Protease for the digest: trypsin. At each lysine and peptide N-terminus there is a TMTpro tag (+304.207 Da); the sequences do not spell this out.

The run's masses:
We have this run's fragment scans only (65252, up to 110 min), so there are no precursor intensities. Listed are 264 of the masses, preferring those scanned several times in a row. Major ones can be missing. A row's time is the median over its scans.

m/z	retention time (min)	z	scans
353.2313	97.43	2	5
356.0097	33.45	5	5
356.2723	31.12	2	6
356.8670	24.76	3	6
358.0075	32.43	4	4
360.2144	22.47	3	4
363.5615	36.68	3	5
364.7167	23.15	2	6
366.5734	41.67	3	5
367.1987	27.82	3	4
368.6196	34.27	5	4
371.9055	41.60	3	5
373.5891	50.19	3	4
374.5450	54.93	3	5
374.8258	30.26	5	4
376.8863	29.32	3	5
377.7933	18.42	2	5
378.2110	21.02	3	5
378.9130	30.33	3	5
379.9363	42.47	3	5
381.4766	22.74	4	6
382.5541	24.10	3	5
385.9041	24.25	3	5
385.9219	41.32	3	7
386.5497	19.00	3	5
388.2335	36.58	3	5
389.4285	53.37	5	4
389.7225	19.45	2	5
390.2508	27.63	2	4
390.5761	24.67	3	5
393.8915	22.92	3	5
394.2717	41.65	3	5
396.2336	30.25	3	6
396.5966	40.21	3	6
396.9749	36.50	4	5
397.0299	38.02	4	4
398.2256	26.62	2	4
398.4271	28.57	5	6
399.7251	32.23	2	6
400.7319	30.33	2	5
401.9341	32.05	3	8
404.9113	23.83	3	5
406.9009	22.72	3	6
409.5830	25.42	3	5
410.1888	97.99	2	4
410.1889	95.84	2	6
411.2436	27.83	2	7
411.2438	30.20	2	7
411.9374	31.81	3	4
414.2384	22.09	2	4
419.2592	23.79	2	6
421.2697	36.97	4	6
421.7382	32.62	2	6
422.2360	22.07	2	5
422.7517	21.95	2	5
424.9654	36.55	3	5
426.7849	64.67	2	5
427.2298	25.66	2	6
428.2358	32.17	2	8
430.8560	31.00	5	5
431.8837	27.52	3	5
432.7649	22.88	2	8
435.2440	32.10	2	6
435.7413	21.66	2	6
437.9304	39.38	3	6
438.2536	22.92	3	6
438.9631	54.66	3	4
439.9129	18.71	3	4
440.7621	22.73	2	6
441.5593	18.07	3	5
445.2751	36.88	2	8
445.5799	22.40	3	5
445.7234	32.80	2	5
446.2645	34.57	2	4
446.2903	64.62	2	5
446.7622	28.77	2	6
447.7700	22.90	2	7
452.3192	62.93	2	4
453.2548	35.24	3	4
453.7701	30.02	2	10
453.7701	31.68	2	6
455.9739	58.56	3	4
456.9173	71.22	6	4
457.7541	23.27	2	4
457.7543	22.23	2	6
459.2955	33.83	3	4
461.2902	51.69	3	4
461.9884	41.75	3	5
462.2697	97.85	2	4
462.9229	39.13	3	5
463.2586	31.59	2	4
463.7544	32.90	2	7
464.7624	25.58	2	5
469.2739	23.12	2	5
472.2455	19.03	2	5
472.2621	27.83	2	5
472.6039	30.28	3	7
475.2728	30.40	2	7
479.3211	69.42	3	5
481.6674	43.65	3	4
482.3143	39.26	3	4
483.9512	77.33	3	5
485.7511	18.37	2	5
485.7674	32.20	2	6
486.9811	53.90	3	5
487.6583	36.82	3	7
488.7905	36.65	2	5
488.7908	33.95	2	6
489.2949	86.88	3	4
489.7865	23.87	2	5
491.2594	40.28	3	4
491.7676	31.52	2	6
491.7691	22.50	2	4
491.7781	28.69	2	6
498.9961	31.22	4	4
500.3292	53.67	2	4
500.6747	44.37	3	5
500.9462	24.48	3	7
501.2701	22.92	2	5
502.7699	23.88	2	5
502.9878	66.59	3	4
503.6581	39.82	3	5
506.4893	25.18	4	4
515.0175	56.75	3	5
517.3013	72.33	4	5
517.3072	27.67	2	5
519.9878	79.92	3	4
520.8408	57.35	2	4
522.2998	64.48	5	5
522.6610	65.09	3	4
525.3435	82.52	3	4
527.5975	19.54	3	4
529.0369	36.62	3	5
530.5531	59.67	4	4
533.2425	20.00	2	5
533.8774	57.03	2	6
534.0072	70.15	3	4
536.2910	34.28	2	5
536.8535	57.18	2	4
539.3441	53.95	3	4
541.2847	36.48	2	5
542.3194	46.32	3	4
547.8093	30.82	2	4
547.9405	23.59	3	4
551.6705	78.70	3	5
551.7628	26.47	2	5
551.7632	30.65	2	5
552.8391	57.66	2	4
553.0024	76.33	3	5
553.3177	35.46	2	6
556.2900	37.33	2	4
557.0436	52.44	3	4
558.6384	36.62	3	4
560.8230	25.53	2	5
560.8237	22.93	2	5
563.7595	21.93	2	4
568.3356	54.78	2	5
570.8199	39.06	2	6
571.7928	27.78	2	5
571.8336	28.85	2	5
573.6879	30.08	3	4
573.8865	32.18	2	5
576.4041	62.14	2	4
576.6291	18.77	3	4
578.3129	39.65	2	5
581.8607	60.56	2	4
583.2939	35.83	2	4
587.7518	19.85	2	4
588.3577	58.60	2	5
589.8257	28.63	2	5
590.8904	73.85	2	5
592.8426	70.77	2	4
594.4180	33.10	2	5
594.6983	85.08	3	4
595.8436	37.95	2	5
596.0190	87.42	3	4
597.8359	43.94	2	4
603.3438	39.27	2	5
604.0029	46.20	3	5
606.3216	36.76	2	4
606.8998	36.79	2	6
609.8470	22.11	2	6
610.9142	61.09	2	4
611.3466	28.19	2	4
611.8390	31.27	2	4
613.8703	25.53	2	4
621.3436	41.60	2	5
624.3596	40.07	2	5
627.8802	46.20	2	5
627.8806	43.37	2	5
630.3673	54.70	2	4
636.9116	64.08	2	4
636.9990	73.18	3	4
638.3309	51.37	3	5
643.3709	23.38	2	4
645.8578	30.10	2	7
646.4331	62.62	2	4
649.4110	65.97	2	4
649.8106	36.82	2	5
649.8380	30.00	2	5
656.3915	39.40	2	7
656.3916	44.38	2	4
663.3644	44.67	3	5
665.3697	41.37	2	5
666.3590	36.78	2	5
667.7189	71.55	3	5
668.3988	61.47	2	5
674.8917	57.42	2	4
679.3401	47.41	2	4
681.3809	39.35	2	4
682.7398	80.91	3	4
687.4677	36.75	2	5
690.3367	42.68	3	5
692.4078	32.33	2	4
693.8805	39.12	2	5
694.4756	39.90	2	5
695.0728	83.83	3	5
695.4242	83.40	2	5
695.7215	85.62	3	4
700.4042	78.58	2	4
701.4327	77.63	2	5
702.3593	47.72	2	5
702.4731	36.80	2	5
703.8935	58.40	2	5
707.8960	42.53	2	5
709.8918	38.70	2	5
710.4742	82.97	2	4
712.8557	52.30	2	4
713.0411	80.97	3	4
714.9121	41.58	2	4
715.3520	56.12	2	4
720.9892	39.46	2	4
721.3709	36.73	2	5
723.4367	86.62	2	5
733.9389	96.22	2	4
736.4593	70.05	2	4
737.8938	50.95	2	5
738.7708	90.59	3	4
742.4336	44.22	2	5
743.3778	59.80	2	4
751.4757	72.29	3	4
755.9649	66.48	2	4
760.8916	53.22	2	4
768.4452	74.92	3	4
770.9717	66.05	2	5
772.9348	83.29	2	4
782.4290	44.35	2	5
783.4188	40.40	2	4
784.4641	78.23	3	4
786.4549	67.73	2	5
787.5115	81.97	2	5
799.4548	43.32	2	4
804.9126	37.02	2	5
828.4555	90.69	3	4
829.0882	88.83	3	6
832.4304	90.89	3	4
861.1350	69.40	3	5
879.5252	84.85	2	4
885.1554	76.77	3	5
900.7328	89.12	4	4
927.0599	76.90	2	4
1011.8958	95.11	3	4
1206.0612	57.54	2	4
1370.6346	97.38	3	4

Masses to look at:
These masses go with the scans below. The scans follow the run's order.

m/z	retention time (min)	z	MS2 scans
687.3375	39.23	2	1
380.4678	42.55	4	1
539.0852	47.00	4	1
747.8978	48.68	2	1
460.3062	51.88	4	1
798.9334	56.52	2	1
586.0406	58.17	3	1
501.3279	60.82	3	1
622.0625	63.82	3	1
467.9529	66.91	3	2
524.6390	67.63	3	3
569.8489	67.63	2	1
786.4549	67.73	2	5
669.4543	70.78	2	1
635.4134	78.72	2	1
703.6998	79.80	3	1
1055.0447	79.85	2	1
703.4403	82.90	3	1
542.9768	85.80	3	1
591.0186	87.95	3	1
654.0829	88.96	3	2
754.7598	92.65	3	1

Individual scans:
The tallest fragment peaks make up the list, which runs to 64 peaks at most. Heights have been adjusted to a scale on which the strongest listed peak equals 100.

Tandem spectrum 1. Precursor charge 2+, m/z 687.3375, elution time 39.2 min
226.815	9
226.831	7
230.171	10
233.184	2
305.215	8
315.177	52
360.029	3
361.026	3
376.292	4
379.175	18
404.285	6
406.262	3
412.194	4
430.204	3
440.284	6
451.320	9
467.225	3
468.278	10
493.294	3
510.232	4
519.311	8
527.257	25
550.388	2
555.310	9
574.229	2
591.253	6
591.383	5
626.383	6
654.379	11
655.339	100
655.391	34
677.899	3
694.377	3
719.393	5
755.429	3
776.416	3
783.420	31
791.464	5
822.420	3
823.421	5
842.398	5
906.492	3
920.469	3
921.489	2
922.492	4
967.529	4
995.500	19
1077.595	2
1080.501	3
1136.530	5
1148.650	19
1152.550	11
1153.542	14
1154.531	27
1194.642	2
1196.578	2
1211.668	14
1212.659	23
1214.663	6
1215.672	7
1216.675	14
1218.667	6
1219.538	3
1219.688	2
Assignments: 379.18: y3 +GM(ox)R, 591.25: y5 +PN(deam), 468.28: b1 +Y, 555.31: b2 +S, 654.38: b3 +V, 783.42: b4 +E, 995.50: b6 +PN(deam), 315.18: y3-CH4SO, 430.20: y4-CH4SO, 527.26: y5-CH4SO, 574.23: y5-NH3, 842.40: y8-CH4SO, 440.28: a1, 626.38: a3, 755.43: a4, 655.34: precursor-CH4SO²⁺, 305.22: tag ion
Sequence: YSVEPN(deam)GM(ox)R
ID confidence: 99%
Runners-up: none found

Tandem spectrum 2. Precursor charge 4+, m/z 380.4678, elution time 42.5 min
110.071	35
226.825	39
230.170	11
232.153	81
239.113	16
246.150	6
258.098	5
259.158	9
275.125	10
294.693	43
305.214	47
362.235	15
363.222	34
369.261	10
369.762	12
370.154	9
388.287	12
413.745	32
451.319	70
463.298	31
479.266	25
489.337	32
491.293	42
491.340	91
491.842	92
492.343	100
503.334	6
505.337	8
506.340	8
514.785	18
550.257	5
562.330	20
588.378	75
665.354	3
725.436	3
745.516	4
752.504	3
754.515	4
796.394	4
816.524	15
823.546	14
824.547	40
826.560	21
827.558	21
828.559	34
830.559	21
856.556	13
Assignments: 451.32: y1 +K, 588.38: y2 +H, 294.69: y2²⁺, 725.44: y3 +H, 363.22: y3²⁺, 413.75: y4²⁺ +T, 479.27: y5²⁺ +M, 514.79: y6²⁺ +A, 491.29: b1 +W, 562.33: b2 +A, 463.30: a1, 370.15: internal MTH, 110.07: imm(H), 305.21: tag ion
Sequence: WAMTHHK
ID confidence: 99%
Runners-up: none found

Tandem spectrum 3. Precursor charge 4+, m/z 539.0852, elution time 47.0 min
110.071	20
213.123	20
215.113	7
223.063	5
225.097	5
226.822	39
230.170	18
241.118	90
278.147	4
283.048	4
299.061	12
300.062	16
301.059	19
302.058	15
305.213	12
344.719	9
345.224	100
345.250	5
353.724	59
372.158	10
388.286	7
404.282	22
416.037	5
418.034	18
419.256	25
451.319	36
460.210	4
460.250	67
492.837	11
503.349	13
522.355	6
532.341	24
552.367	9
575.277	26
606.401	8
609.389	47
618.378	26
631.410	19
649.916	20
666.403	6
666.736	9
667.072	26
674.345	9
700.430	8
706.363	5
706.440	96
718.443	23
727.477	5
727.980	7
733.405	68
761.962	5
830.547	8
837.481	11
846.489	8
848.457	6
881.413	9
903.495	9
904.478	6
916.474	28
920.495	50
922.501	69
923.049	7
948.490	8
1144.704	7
Assignments: 451.32: y1 +K, 552.37: y2 +T, 492.84: y3²⁺ +K, 606.40: y5²⁺ +NI, 649.92: y6²⁺ +S, 761.96: y8²⁺ +SH, 419.26: b1 +N, 532.34: b2 +L, 631.41: b3 +V, 718.44: b4 +S, 700.43: b4-H2O, 837.48: b5-H2O, 110.07: imm(H), 305.21: tag ion
Sequence: NLVSHSNIKTK
ID confidence: 99%
Runners-up: none found

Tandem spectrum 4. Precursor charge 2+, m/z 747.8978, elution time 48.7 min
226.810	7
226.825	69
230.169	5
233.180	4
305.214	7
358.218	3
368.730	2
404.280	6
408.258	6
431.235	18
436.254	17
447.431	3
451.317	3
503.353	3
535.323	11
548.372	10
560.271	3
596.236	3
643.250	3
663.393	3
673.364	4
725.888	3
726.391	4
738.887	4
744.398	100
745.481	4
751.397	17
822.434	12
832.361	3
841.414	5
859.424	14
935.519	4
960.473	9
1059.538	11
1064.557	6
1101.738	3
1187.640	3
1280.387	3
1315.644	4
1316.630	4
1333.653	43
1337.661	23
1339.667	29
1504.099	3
Assignments: 431.24: y4, 673.36: y6 +IE, 744.40: y7 +A, 859.42: y8 +N(deam), 960.47: y9 +T, 1059.54: y10 +V, 436.25: b1 +M, 535.32: b2 +V, 751.40: b4 +TN(deam), 822.43: b5 +A, 935.52: b6 +I, 1064.56: b7 +E, 726.39: y7-H2O, 841.41: y8-H2O, 408.26: a1, 738.89: precursor-H2O²⁺, 305.21: tag ion
Sequence: MVTN(deam)AIEGAQR
ID confidence: 99%
Runners-up: none found

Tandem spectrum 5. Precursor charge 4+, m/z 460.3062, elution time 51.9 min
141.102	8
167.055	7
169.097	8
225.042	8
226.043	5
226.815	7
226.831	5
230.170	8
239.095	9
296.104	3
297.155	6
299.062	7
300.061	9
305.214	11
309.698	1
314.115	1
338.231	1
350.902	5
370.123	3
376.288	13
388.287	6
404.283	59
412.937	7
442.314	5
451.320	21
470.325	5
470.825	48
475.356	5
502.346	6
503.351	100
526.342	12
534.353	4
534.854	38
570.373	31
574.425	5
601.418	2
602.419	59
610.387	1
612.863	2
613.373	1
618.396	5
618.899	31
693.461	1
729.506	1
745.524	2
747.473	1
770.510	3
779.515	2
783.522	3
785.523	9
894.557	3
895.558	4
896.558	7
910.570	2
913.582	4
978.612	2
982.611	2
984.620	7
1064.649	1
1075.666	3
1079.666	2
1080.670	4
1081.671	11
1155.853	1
Assignments: 451.32: y1 +K, 442.31: y2²⁺ +K, 470.83: y3²⁺ +G, 534.85: y4²⁺ +Q, 570.37: y5²⁺ +A, 618.90: y6²⁺ +P, 412.94: y6³⁺, 404.28: b1 +V, 503.35: b2 +V, 602.42: b3 +V, 770.51: b5 +PA, 526.34: y4-NH3²⁺, 610.39: y6-NH3²⁺, 376.29: a1, 475.36: a2, 574.43: a3, 141.10: internal PA-CO, 169.10: internal PA, 297.16: internal PAQ, 305.21: tag ion
Sequence: VVVPAQGKK
ID confidence: 99%
Runners-up: none found

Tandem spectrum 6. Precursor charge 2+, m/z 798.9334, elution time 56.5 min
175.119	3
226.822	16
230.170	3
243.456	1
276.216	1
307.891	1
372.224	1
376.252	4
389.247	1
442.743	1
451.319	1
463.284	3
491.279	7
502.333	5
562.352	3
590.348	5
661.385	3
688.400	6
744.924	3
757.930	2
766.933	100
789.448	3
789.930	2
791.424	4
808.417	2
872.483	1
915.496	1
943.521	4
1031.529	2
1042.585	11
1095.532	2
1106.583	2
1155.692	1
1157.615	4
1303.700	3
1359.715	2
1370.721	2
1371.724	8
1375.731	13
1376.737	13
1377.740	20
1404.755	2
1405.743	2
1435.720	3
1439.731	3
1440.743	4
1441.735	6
Assignments: 175.12: y1 +R, 389.25: y3 +TL, 502.33: y4 +I, 688.40: y6 +GE, 789.45: y7 +T, 1106.58: y10 +VAM(ox), 376.25: b1 +A, 491.28: b2 +D, 590.35: b3 +V, 661.39: b4 +A, 808.42: b5 +M(ox), 1095.53: b8 +TGE, 372.22: y3-NH3, 872.48: y8-CH4SO, 943.52: y9-CH4SO, 1042.59: y10-CH4SO, 1157.62: y11-CH4SO, 1031.53: b8-CH4SO, 463.28: a2, 562.35: a3, 766.93: precursor-CH4SO²⁺, 789.93: precursor-H2O²⁺
Sequence: ADVAM(ox)TGEITLR
ID confidence: 99%
Runners-up: none found

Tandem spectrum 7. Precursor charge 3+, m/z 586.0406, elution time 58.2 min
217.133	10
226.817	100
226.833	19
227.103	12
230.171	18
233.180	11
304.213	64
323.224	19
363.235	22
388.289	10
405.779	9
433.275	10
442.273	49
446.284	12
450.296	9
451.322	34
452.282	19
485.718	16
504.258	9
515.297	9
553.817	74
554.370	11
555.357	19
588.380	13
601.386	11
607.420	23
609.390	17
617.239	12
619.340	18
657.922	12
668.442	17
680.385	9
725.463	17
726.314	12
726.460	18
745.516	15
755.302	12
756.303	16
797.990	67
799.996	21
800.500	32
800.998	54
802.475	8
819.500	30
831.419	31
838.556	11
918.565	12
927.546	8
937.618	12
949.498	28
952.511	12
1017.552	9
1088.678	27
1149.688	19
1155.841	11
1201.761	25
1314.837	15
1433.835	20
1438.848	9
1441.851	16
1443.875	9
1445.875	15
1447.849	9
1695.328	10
Assignments: 607.42: y2 +KR, 304.21: y2²⁺, 819.50: y4 +PD, 918.57: y5 +V, 1088.68: y7 +GI, 1201.76: y8 +L, 601.39: y8²⁺, 1314.84: y9 +I, 657.92: y9²⁺, 442.27: b1 +H, 555.36: b2 +I, 668.44: b3 +L, 725.46: b4 +G, 363.24: b4²⁺, 838.56: b5 +I, 937.62: b6 +V, 1149.69: b8 +PD, 802.48: y4-NH3
Sequence: HILGIVPDKR
ID confidence: 99%
Runners-up: none found

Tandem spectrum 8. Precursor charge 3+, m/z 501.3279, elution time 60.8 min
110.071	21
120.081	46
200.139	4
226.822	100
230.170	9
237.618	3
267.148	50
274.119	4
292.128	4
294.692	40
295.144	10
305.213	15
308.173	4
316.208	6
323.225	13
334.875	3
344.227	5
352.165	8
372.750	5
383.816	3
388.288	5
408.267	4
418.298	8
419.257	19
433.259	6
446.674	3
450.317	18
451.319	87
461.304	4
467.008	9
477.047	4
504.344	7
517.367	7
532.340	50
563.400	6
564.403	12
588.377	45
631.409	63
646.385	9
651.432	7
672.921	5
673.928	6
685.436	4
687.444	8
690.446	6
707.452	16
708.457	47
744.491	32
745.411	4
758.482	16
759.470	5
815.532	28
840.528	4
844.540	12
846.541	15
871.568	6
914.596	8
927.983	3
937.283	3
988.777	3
Assignments: 451.32: y1 +K, 588.38: y2 +H, 294.69: y2²⁺, 687.44: y3 +V, 344.23: y3²⁺, 758.48: y4 +A, 871.57: y5 +I, 419.26: b1 +N, 532.34: b2 +L, 631.41: b3 +V, 744.49: b4 +I, 815.53: b5 +A, 914.60: b6 +V, 504.34: a2, 308.17: internal AVH, 110.07: imm(H), 305.21: tag ion
Sequence: NLVIAVHK
ID confidence: 99%
Runners-up: none found

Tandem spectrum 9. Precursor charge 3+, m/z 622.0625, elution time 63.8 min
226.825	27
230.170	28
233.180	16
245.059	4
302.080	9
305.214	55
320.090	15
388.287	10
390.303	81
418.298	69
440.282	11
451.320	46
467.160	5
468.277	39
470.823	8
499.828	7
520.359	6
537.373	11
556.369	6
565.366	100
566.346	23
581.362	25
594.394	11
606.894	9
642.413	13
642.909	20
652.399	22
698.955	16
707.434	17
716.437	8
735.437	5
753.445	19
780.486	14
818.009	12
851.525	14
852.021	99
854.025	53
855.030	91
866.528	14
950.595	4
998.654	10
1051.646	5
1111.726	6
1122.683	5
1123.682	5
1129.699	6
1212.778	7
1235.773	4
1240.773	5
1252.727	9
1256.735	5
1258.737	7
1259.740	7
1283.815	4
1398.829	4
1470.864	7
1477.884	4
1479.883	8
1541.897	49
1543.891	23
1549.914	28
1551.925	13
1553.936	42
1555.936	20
Assignments: 451.32: y1 +K, 566.35: y2 +D, 998.65: y3 +K, 499.83: y3²⁺, 1111.73: y4 +I, 556.37: y4²⁺, 1212.78: y5 +T, 606.89: y5²⁺, 1283.82: y6 +A, 642.41: y6²⁺, 698.96: y7²⁺ +L, 468.28: b1 +Y, 581.36: b2 +L, 652.40: b3 +A, 753.45: b4 +T, 866.53: b5 +I, 707.43: b7²⁺ +KD, 735.44: b4-H2O, 440.28: a1, 305.21: tag ion, 642.91: y6²⁺ iso1
Sequence: YLATIKDK
ID confidence: 99%
Runners-up: none found

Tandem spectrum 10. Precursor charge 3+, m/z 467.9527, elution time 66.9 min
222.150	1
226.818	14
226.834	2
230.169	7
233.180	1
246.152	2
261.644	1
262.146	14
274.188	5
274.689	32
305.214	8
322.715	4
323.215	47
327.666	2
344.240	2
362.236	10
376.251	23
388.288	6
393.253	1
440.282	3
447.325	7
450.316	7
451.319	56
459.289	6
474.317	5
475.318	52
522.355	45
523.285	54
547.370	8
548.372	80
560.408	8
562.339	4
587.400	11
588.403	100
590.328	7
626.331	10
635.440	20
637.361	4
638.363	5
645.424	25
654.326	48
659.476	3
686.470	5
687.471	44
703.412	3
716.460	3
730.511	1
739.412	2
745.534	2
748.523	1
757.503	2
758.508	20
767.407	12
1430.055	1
Assignments: 451.32: y1 +K, 522.36: y2 +A, 635.44: y3 +L, 748.52: y4 +L, 440.28: y5²⁺ +M, 376.25: b1 +A, 523.29: b2 +M(ox), 654.33: b3 +M, 767.41: b4 +L, 730.51: y4-H2O, 459.29: b2-CH4SO, 590.33: b3-CH4SO, 703.41: b4-CH4SO, 626.33: a3, 739.41: a4, 305.21: tag ion
Sequence: AM(ox)MLLAK
ID confidence: 99%
Runners-up: none found
Apparently also in the isolation window: GLIVAPPK, 3+, precursor 468.31. Ions: 475.32: b2, 548.37: y2, 588.40: b3, 645.42: y3, 687.47: b4, 716.46: y4, 758.51: b5

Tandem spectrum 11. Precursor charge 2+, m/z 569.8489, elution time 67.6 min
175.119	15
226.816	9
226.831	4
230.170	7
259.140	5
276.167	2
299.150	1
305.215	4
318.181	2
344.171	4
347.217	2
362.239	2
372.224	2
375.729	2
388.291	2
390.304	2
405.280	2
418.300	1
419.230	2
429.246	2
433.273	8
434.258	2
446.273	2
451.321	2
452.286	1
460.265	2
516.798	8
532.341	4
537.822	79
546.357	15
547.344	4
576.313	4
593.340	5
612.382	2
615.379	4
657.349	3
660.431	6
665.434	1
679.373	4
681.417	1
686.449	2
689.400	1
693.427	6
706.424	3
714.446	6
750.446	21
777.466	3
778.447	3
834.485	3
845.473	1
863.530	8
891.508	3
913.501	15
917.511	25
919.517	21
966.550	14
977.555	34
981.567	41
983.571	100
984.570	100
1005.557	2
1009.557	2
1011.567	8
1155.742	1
Assignments: 175.12: y1 +R, 276.17: y2 +T, 446.27: y4 +GL, 593.34: y5 +F, 706.42: y6 +I, 777.47: y7 +A, 362.24: b1 +G, 433.27: b2 +A, 546.36: b3 +I, 693.43: b4 +F, 750.45: b5 +G, 863.53: b6 +L, 259.14: y2-NH3, 372.22: y3-NH3, 429.25: y4-NH3, 576.31: y5-NH3, 689.40: y6-NH3, 405.28: a2, 665.43: a4, 305.22: tag ion
Sequence: GAIFGLTR
ID confidence: 99%
Runners-up: none found
Apparently also in the isolation window: LGGM(ox)VWR, 2+, precursor 569.82. Ions: 460.27: y3, 532.34: b3, 679.37: b4, 778.45: b5

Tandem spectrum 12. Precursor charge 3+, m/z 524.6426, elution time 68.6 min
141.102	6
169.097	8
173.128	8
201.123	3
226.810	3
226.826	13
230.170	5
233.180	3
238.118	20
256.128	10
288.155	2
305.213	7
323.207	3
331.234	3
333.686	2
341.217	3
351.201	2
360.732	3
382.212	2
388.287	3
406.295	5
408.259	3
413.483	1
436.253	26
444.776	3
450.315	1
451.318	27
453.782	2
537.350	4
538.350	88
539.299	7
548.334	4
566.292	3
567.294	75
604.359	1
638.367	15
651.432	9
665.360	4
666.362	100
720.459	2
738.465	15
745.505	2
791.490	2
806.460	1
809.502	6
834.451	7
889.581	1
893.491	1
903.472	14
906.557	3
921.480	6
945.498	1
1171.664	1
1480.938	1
Assignments: 451.32: y1 +K, 538.35: y2 +S, 651.43: y3 +I, 738.47: y4 +S, 809.50: y5 +A, 906.56: y6 +P, 453.78: y6²⁺, 436.25: b1 +M, 567.29: b2 +M, 666.36: b3 +V, 834.45: b5 +PA, 921.48: b6 +S, 720.46: y4-H2O, 360.73: y4-H2O²⁺, 791.49: y5-H2O, 444.78: y6-H2O²⁺, 903.47: b6-H2O, 408.26: a1, 539.30: a2, 638.37: a3, 806.46: a5, 893.49: a6, 141.10: internal PA-CO, 169.10: internal PA, 173.13: internal SI-CO, 201.12: internal SI, 238.12: internal PAS-H2O, 256.13: internal PAS, 288.16: internal SIS, 305.21: tag ion
Sequence: MMVPASISK
ID confidence: 99%
Runners-up: none found

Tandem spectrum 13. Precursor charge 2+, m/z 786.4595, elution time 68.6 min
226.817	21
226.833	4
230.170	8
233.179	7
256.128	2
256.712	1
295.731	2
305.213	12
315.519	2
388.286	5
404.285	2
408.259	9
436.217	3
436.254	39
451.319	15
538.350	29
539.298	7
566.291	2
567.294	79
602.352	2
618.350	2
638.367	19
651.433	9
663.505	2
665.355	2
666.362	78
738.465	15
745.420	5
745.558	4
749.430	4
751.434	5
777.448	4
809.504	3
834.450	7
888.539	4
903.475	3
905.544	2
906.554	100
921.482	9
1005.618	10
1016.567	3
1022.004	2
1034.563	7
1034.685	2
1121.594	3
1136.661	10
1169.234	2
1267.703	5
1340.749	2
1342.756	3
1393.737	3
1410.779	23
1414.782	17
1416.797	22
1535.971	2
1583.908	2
The same neutral mass as scan 12, at another charge and at about the same time. Recurring here: scan 12's b5, b6, y1, y2, y3, y4, y5 and y6.
Assignments: 451.32: y1 +K, 538.35: y2 +S, 651.43: y3 +I, 738.47: y4 +S, 809.50: y5 +A, 906.55: y6 +P, 1005.62: y7 +V, 1136.66: y8 +M, 436.25: b1 +M, 567.29: b2 +M, 666.36: b3 +V, 834.45: b5 +PA, 921.48: b6 +S, 1034.56: b7 +I, 1121.59: b8 +S, 888.54: y6-H2O, 903.48: b6-H2O, 408.26: a1, 539.30: a2, 638.37: a3, 777.45: precursor-H2O²⁺, 256.13: internal PAS, 305.21: tag ion
Sequence: MMVPASISK
ID confidence: 99%
Runners-up: none found

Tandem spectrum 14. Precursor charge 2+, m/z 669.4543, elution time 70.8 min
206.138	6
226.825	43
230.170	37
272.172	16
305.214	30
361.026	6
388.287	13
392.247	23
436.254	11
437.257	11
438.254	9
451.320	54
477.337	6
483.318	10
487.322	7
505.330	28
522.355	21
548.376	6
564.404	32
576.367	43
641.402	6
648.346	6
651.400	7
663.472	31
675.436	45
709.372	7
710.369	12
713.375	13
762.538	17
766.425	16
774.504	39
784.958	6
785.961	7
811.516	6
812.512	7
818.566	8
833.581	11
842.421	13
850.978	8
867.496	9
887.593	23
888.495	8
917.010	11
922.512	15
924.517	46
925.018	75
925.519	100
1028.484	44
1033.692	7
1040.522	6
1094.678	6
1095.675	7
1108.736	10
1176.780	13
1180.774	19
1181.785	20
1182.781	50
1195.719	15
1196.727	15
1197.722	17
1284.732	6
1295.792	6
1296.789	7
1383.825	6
Assignments: 451.32: y1 +K, 564.40: y2 +I, 663.47: y3 +V, 762.54: y4 +V, 833.58: y5 +A, 392.25: b1 +S, 505.33: b2 +L, 576.37: b3 +A, 675.44: b4 +V, 774.50: b5 +V, 887.59: b6 +I, 487.32: b2-H2O, 477.34: a2, 548.38: a3, 305.21: tag ion
Sequence: SLAVVIK
ID confidence: 50%
Runners-up: SLAVVLK, probability 50%
I/L variants: identical fragment masses.

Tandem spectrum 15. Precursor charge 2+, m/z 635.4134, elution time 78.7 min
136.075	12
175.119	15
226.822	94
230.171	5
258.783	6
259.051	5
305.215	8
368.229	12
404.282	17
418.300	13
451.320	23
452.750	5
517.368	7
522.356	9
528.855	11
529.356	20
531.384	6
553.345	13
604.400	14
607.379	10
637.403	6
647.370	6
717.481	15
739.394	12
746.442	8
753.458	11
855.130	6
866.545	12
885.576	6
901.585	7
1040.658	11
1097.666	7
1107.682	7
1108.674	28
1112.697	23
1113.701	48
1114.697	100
Assignments: 175.12: y1 +R, 553.35: y5, 753.46: y7 +SL, 866.55: y8 +I, 404.28: b1 +V, 517.37: b2 +I, 604.40: b3 +S, 717.48: b4 +L, 885.58: b6 +PA, 368.23: y3-NH3, 305.22: tag ion
Sequence: VISLPAPLR
ID confidence: 99%
Runners-up: none found

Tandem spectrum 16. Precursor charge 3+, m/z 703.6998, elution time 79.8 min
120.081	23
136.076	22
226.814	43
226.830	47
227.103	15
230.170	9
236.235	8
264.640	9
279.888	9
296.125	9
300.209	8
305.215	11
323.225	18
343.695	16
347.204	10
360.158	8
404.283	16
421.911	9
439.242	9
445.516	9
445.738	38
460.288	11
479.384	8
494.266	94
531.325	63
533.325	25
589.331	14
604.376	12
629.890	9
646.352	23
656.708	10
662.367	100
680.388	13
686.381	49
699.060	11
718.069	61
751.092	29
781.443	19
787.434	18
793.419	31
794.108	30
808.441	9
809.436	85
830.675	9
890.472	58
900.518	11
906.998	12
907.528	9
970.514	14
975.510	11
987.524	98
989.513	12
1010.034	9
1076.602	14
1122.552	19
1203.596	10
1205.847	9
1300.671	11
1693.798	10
Assignments: 531.33: y5, 646.35: y6 +D, 793.42: y7 +F, 890.47: y8 +P, 445.74: y8²⁺, 987.52: y9 +P, 494.27: y9²⁺, 1203.60: y11 +SE, 404.28: b1 +V, 533.33: b2 +E, 662.37: b3 +E, 809.44: b4 +F, 1122.55: b7 +PSE, 975.51: b6-H2O, 781.44: a4, 227.10: internal EP, 360.16: internal PFD, 120.08: imm(F), 305.22: tag ion
Sequence: VEEFPSEPPFDGVISR
ID confidence: 99%
Runners-up: none found

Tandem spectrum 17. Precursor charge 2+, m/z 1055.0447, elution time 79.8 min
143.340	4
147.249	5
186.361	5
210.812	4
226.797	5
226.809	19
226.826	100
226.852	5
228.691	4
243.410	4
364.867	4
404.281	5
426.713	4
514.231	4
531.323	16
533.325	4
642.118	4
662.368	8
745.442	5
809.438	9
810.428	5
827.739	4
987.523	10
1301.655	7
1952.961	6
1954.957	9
The same neutral mass as scan 16, at another charge and at about the same time. The peaks in common include scan 16's b1, b2, b3, b4, y5 and y9.
Assignments: 531.32: y5, 987.52: y9, 404.28: b1 +V, 533.33: b2 +E, 662.37: b3 +E, 809.44: b4 +F, 514.23: internal PPFDG
Sequence: VEEFPSEPPFDGVISR
ID confidence: 90%
Runners-up: none found

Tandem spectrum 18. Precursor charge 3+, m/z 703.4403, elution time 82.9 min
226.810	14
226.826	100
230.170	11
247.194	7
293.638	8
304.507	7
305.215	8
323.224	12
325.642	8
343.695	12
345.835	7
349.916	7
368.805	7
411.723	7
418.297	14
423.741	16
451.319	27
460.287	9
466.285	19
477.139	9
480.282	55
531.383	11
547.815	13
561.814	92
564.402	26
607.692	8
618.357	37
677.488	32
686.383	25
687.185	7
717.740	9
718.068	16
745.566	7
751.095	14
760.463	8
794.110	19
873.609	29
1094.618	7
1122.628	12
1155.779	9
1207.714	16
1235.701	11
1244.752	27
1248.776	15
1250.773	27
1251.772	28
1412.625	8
Assignments: 451.32: y1 +K, 564.40: y2 +I, 677.49: y3 +L, 873.61: y5 +PV, 423.74: b5²⁺, 480.28: b6²⁺ +I, 1122.63: b7 +Y, 561.81: b7²⁺, 1235.70: b8 +I, 618.36: b8²⁺, 1207.71: a8, 305.22: tag ion
Sequence: RGAEQIYIPVLIK
ID confidence: 99%
Runners-up: none found

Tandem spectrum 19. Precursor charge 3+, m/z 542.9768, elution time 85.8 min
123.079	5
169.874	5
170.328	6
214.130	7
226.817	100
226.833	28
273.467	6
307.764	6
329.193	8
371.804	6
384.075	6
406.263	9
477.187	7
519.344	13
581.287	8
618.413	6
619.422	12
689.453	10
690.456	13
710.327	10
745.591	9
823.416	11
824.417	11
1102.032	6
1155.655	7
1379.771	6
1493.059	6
Assignments: no assignments
Sequence: unassigned

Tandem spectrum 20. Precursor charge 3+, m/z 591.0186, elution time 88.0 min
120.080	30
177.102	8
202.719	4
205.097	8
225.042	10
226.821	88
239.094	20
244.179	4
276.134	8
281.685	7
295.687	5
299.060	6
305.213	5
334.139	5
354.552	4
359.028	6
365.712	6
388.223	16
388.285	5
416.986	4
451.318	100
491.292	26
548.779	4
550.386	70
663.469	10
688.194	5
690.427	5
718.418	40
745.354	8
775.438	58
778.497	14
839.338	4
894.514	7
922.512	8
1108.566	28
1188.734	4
Assignments: 451.32: y1 +K, 550.39: y2 +V, 663.47: y3 +L, 778.50: y4 +D, 491.29: b1 +W, 718.42: b3 +VQ, 775.44: b4 +G, 922.51: b5 +F, 1108.57: b7 +AD, 690.43: a3, 894.51: a5, 177.10: internal GF-CO, 205.10: internal GF, 276.13: internal GFA, 334.14: internal FAD, 120.08: imm(F), 305.21: tag ion
Sequence: WVQGFADLVK
ID confidence: 99%
Runners-up: none found

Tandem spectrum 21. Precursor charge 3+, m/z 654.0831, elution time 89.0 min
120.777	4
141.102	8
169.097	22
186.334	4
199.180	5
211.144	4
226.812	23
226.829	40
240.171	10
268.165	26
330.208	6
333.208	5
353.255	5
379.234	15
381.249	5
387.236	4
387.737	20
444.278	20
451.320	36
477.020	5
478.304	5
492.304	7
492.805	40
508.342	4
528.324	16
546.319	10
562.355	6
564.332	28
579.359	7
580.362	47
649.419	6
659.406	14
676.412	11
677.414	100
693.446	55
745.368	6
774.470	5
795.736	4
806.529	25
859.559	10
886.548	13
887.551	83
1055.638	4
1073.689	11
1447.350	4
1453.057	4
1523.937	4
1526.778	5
Assignments: 451.32: y1 +K, 580.36: y2 +E, 693.45: y3 +L, 806.53: y4 +I, 1073.69: y7 +PAV, 564.33: b3 +SAT, 677.41: b4 +L, 774.47: b5 +P, 887.55: b6 +L, 1055.64: b8 +PA, 562.36: y2-H2O, 546.32: b3-H2O, 659.41: b4-H2O, 649.42: a4, 859.56: a6, 141.10: internal PA-CO, 169.10: internal PA, 211.14: internal LP, 268.17: internal PAV, 379.23: internal PLPA, 381.25: internal LPAV, 478.30: internal PLPAV
Sequence: SATLPLPAVILEK
ID confidence: 99%
Runners-up: none found

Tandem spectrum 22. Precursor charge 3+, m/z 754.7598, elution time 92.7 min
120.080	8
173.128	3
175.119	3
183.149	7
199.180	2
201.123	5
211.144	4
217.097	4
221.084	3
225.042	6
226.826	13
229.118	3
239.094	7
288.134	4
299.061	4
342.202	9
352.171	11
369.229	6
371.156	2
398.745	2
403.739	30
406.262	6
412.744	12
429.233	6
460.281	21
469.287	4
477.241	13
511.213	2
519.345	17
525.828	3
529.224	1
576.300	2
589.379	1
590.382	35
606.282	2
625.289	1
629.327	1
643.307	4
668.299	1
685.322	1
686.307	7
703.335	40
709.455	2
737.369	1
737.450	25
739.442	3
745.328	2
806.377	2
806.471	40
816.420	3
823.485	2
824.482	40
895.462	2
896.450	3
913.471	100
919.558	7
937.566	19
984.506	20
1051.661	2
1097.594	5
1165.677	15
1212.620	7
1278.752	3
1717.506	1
Assignments: 175.12: y1 +R, 477.24: y5, 606.28: y6 +E, 703.34: y7 +P, 352.17: y7²⁺, 816.42: y8 +I, 913.47: y9 +P, 984.51: y10 +A, 1097.59: y11 +L, 1212.62: y12 +D, 406.26: b1 +T, 519.35: b2 +I, 590.38: b3 +A, 737.45: b4 +F, 824.48: b5 +S, 937.57: b6 +L, 1165.68: b8 +LD, 1278.75: b9 +L, 685.32: y7-H2O, 686.31: y7-NH3, 895.46: y9-H2O, 896.45: y9-NH3, 806.47: b5-H2O, 919.56: b6-H2O, 709.46: a4, 173.13: internal SL-CO, 183.15: internal PI-CO, 201.12: internal SL, 211.14: internal PI, 229.12: internal LD, 342.20: internal LLD, 371.16: internal PEGS, 429.23: internal SLLD, 529.22: internal PEGSSA, 120.08: imm(F)
Sequence: TIAFSLLDLAPIPEGSSAR
ID confidence: 99%
Runners-up: none found

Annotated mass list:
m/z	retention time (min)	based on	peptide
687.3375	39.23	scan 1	YSVEPN(deam)GM(ox)R
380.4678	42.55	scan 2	WAMTHHK
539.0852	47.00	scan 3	NLVSHSNIKTK
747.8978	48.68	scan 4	MVTN(deam)AIEGAQR
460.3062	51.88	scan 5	VVVPAQGKK
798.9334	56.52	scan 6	ADVAM(ox)TGEITLR
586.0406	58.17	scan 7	HILGIVPDKR
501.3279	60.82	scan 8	NLVIAVHK
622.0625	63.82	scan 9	YLATIKDK
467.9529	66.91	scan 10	AM(ox)MLLAK
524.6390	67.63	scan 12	MMVPASISK
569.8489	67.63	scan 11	GAIFGLTR
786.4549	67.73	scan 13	MMVPASISK
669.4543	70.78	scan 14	SLAVVIK (I or L uncertain)
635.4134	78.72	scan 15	VISLPAPLR
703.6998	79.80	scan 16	VEEFPSEPPFDGVISR
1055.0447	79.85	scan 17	VEEFPSEPPFDGVISR
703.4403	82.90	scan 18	RGAEQIYIPVLIK
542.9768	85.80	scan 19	no label
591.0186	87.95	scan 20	WVQGFADLVK
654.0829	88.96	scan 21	SATLPLPAVILEK
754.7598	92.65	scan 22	TIAFSLLDLAPIPEGSSAR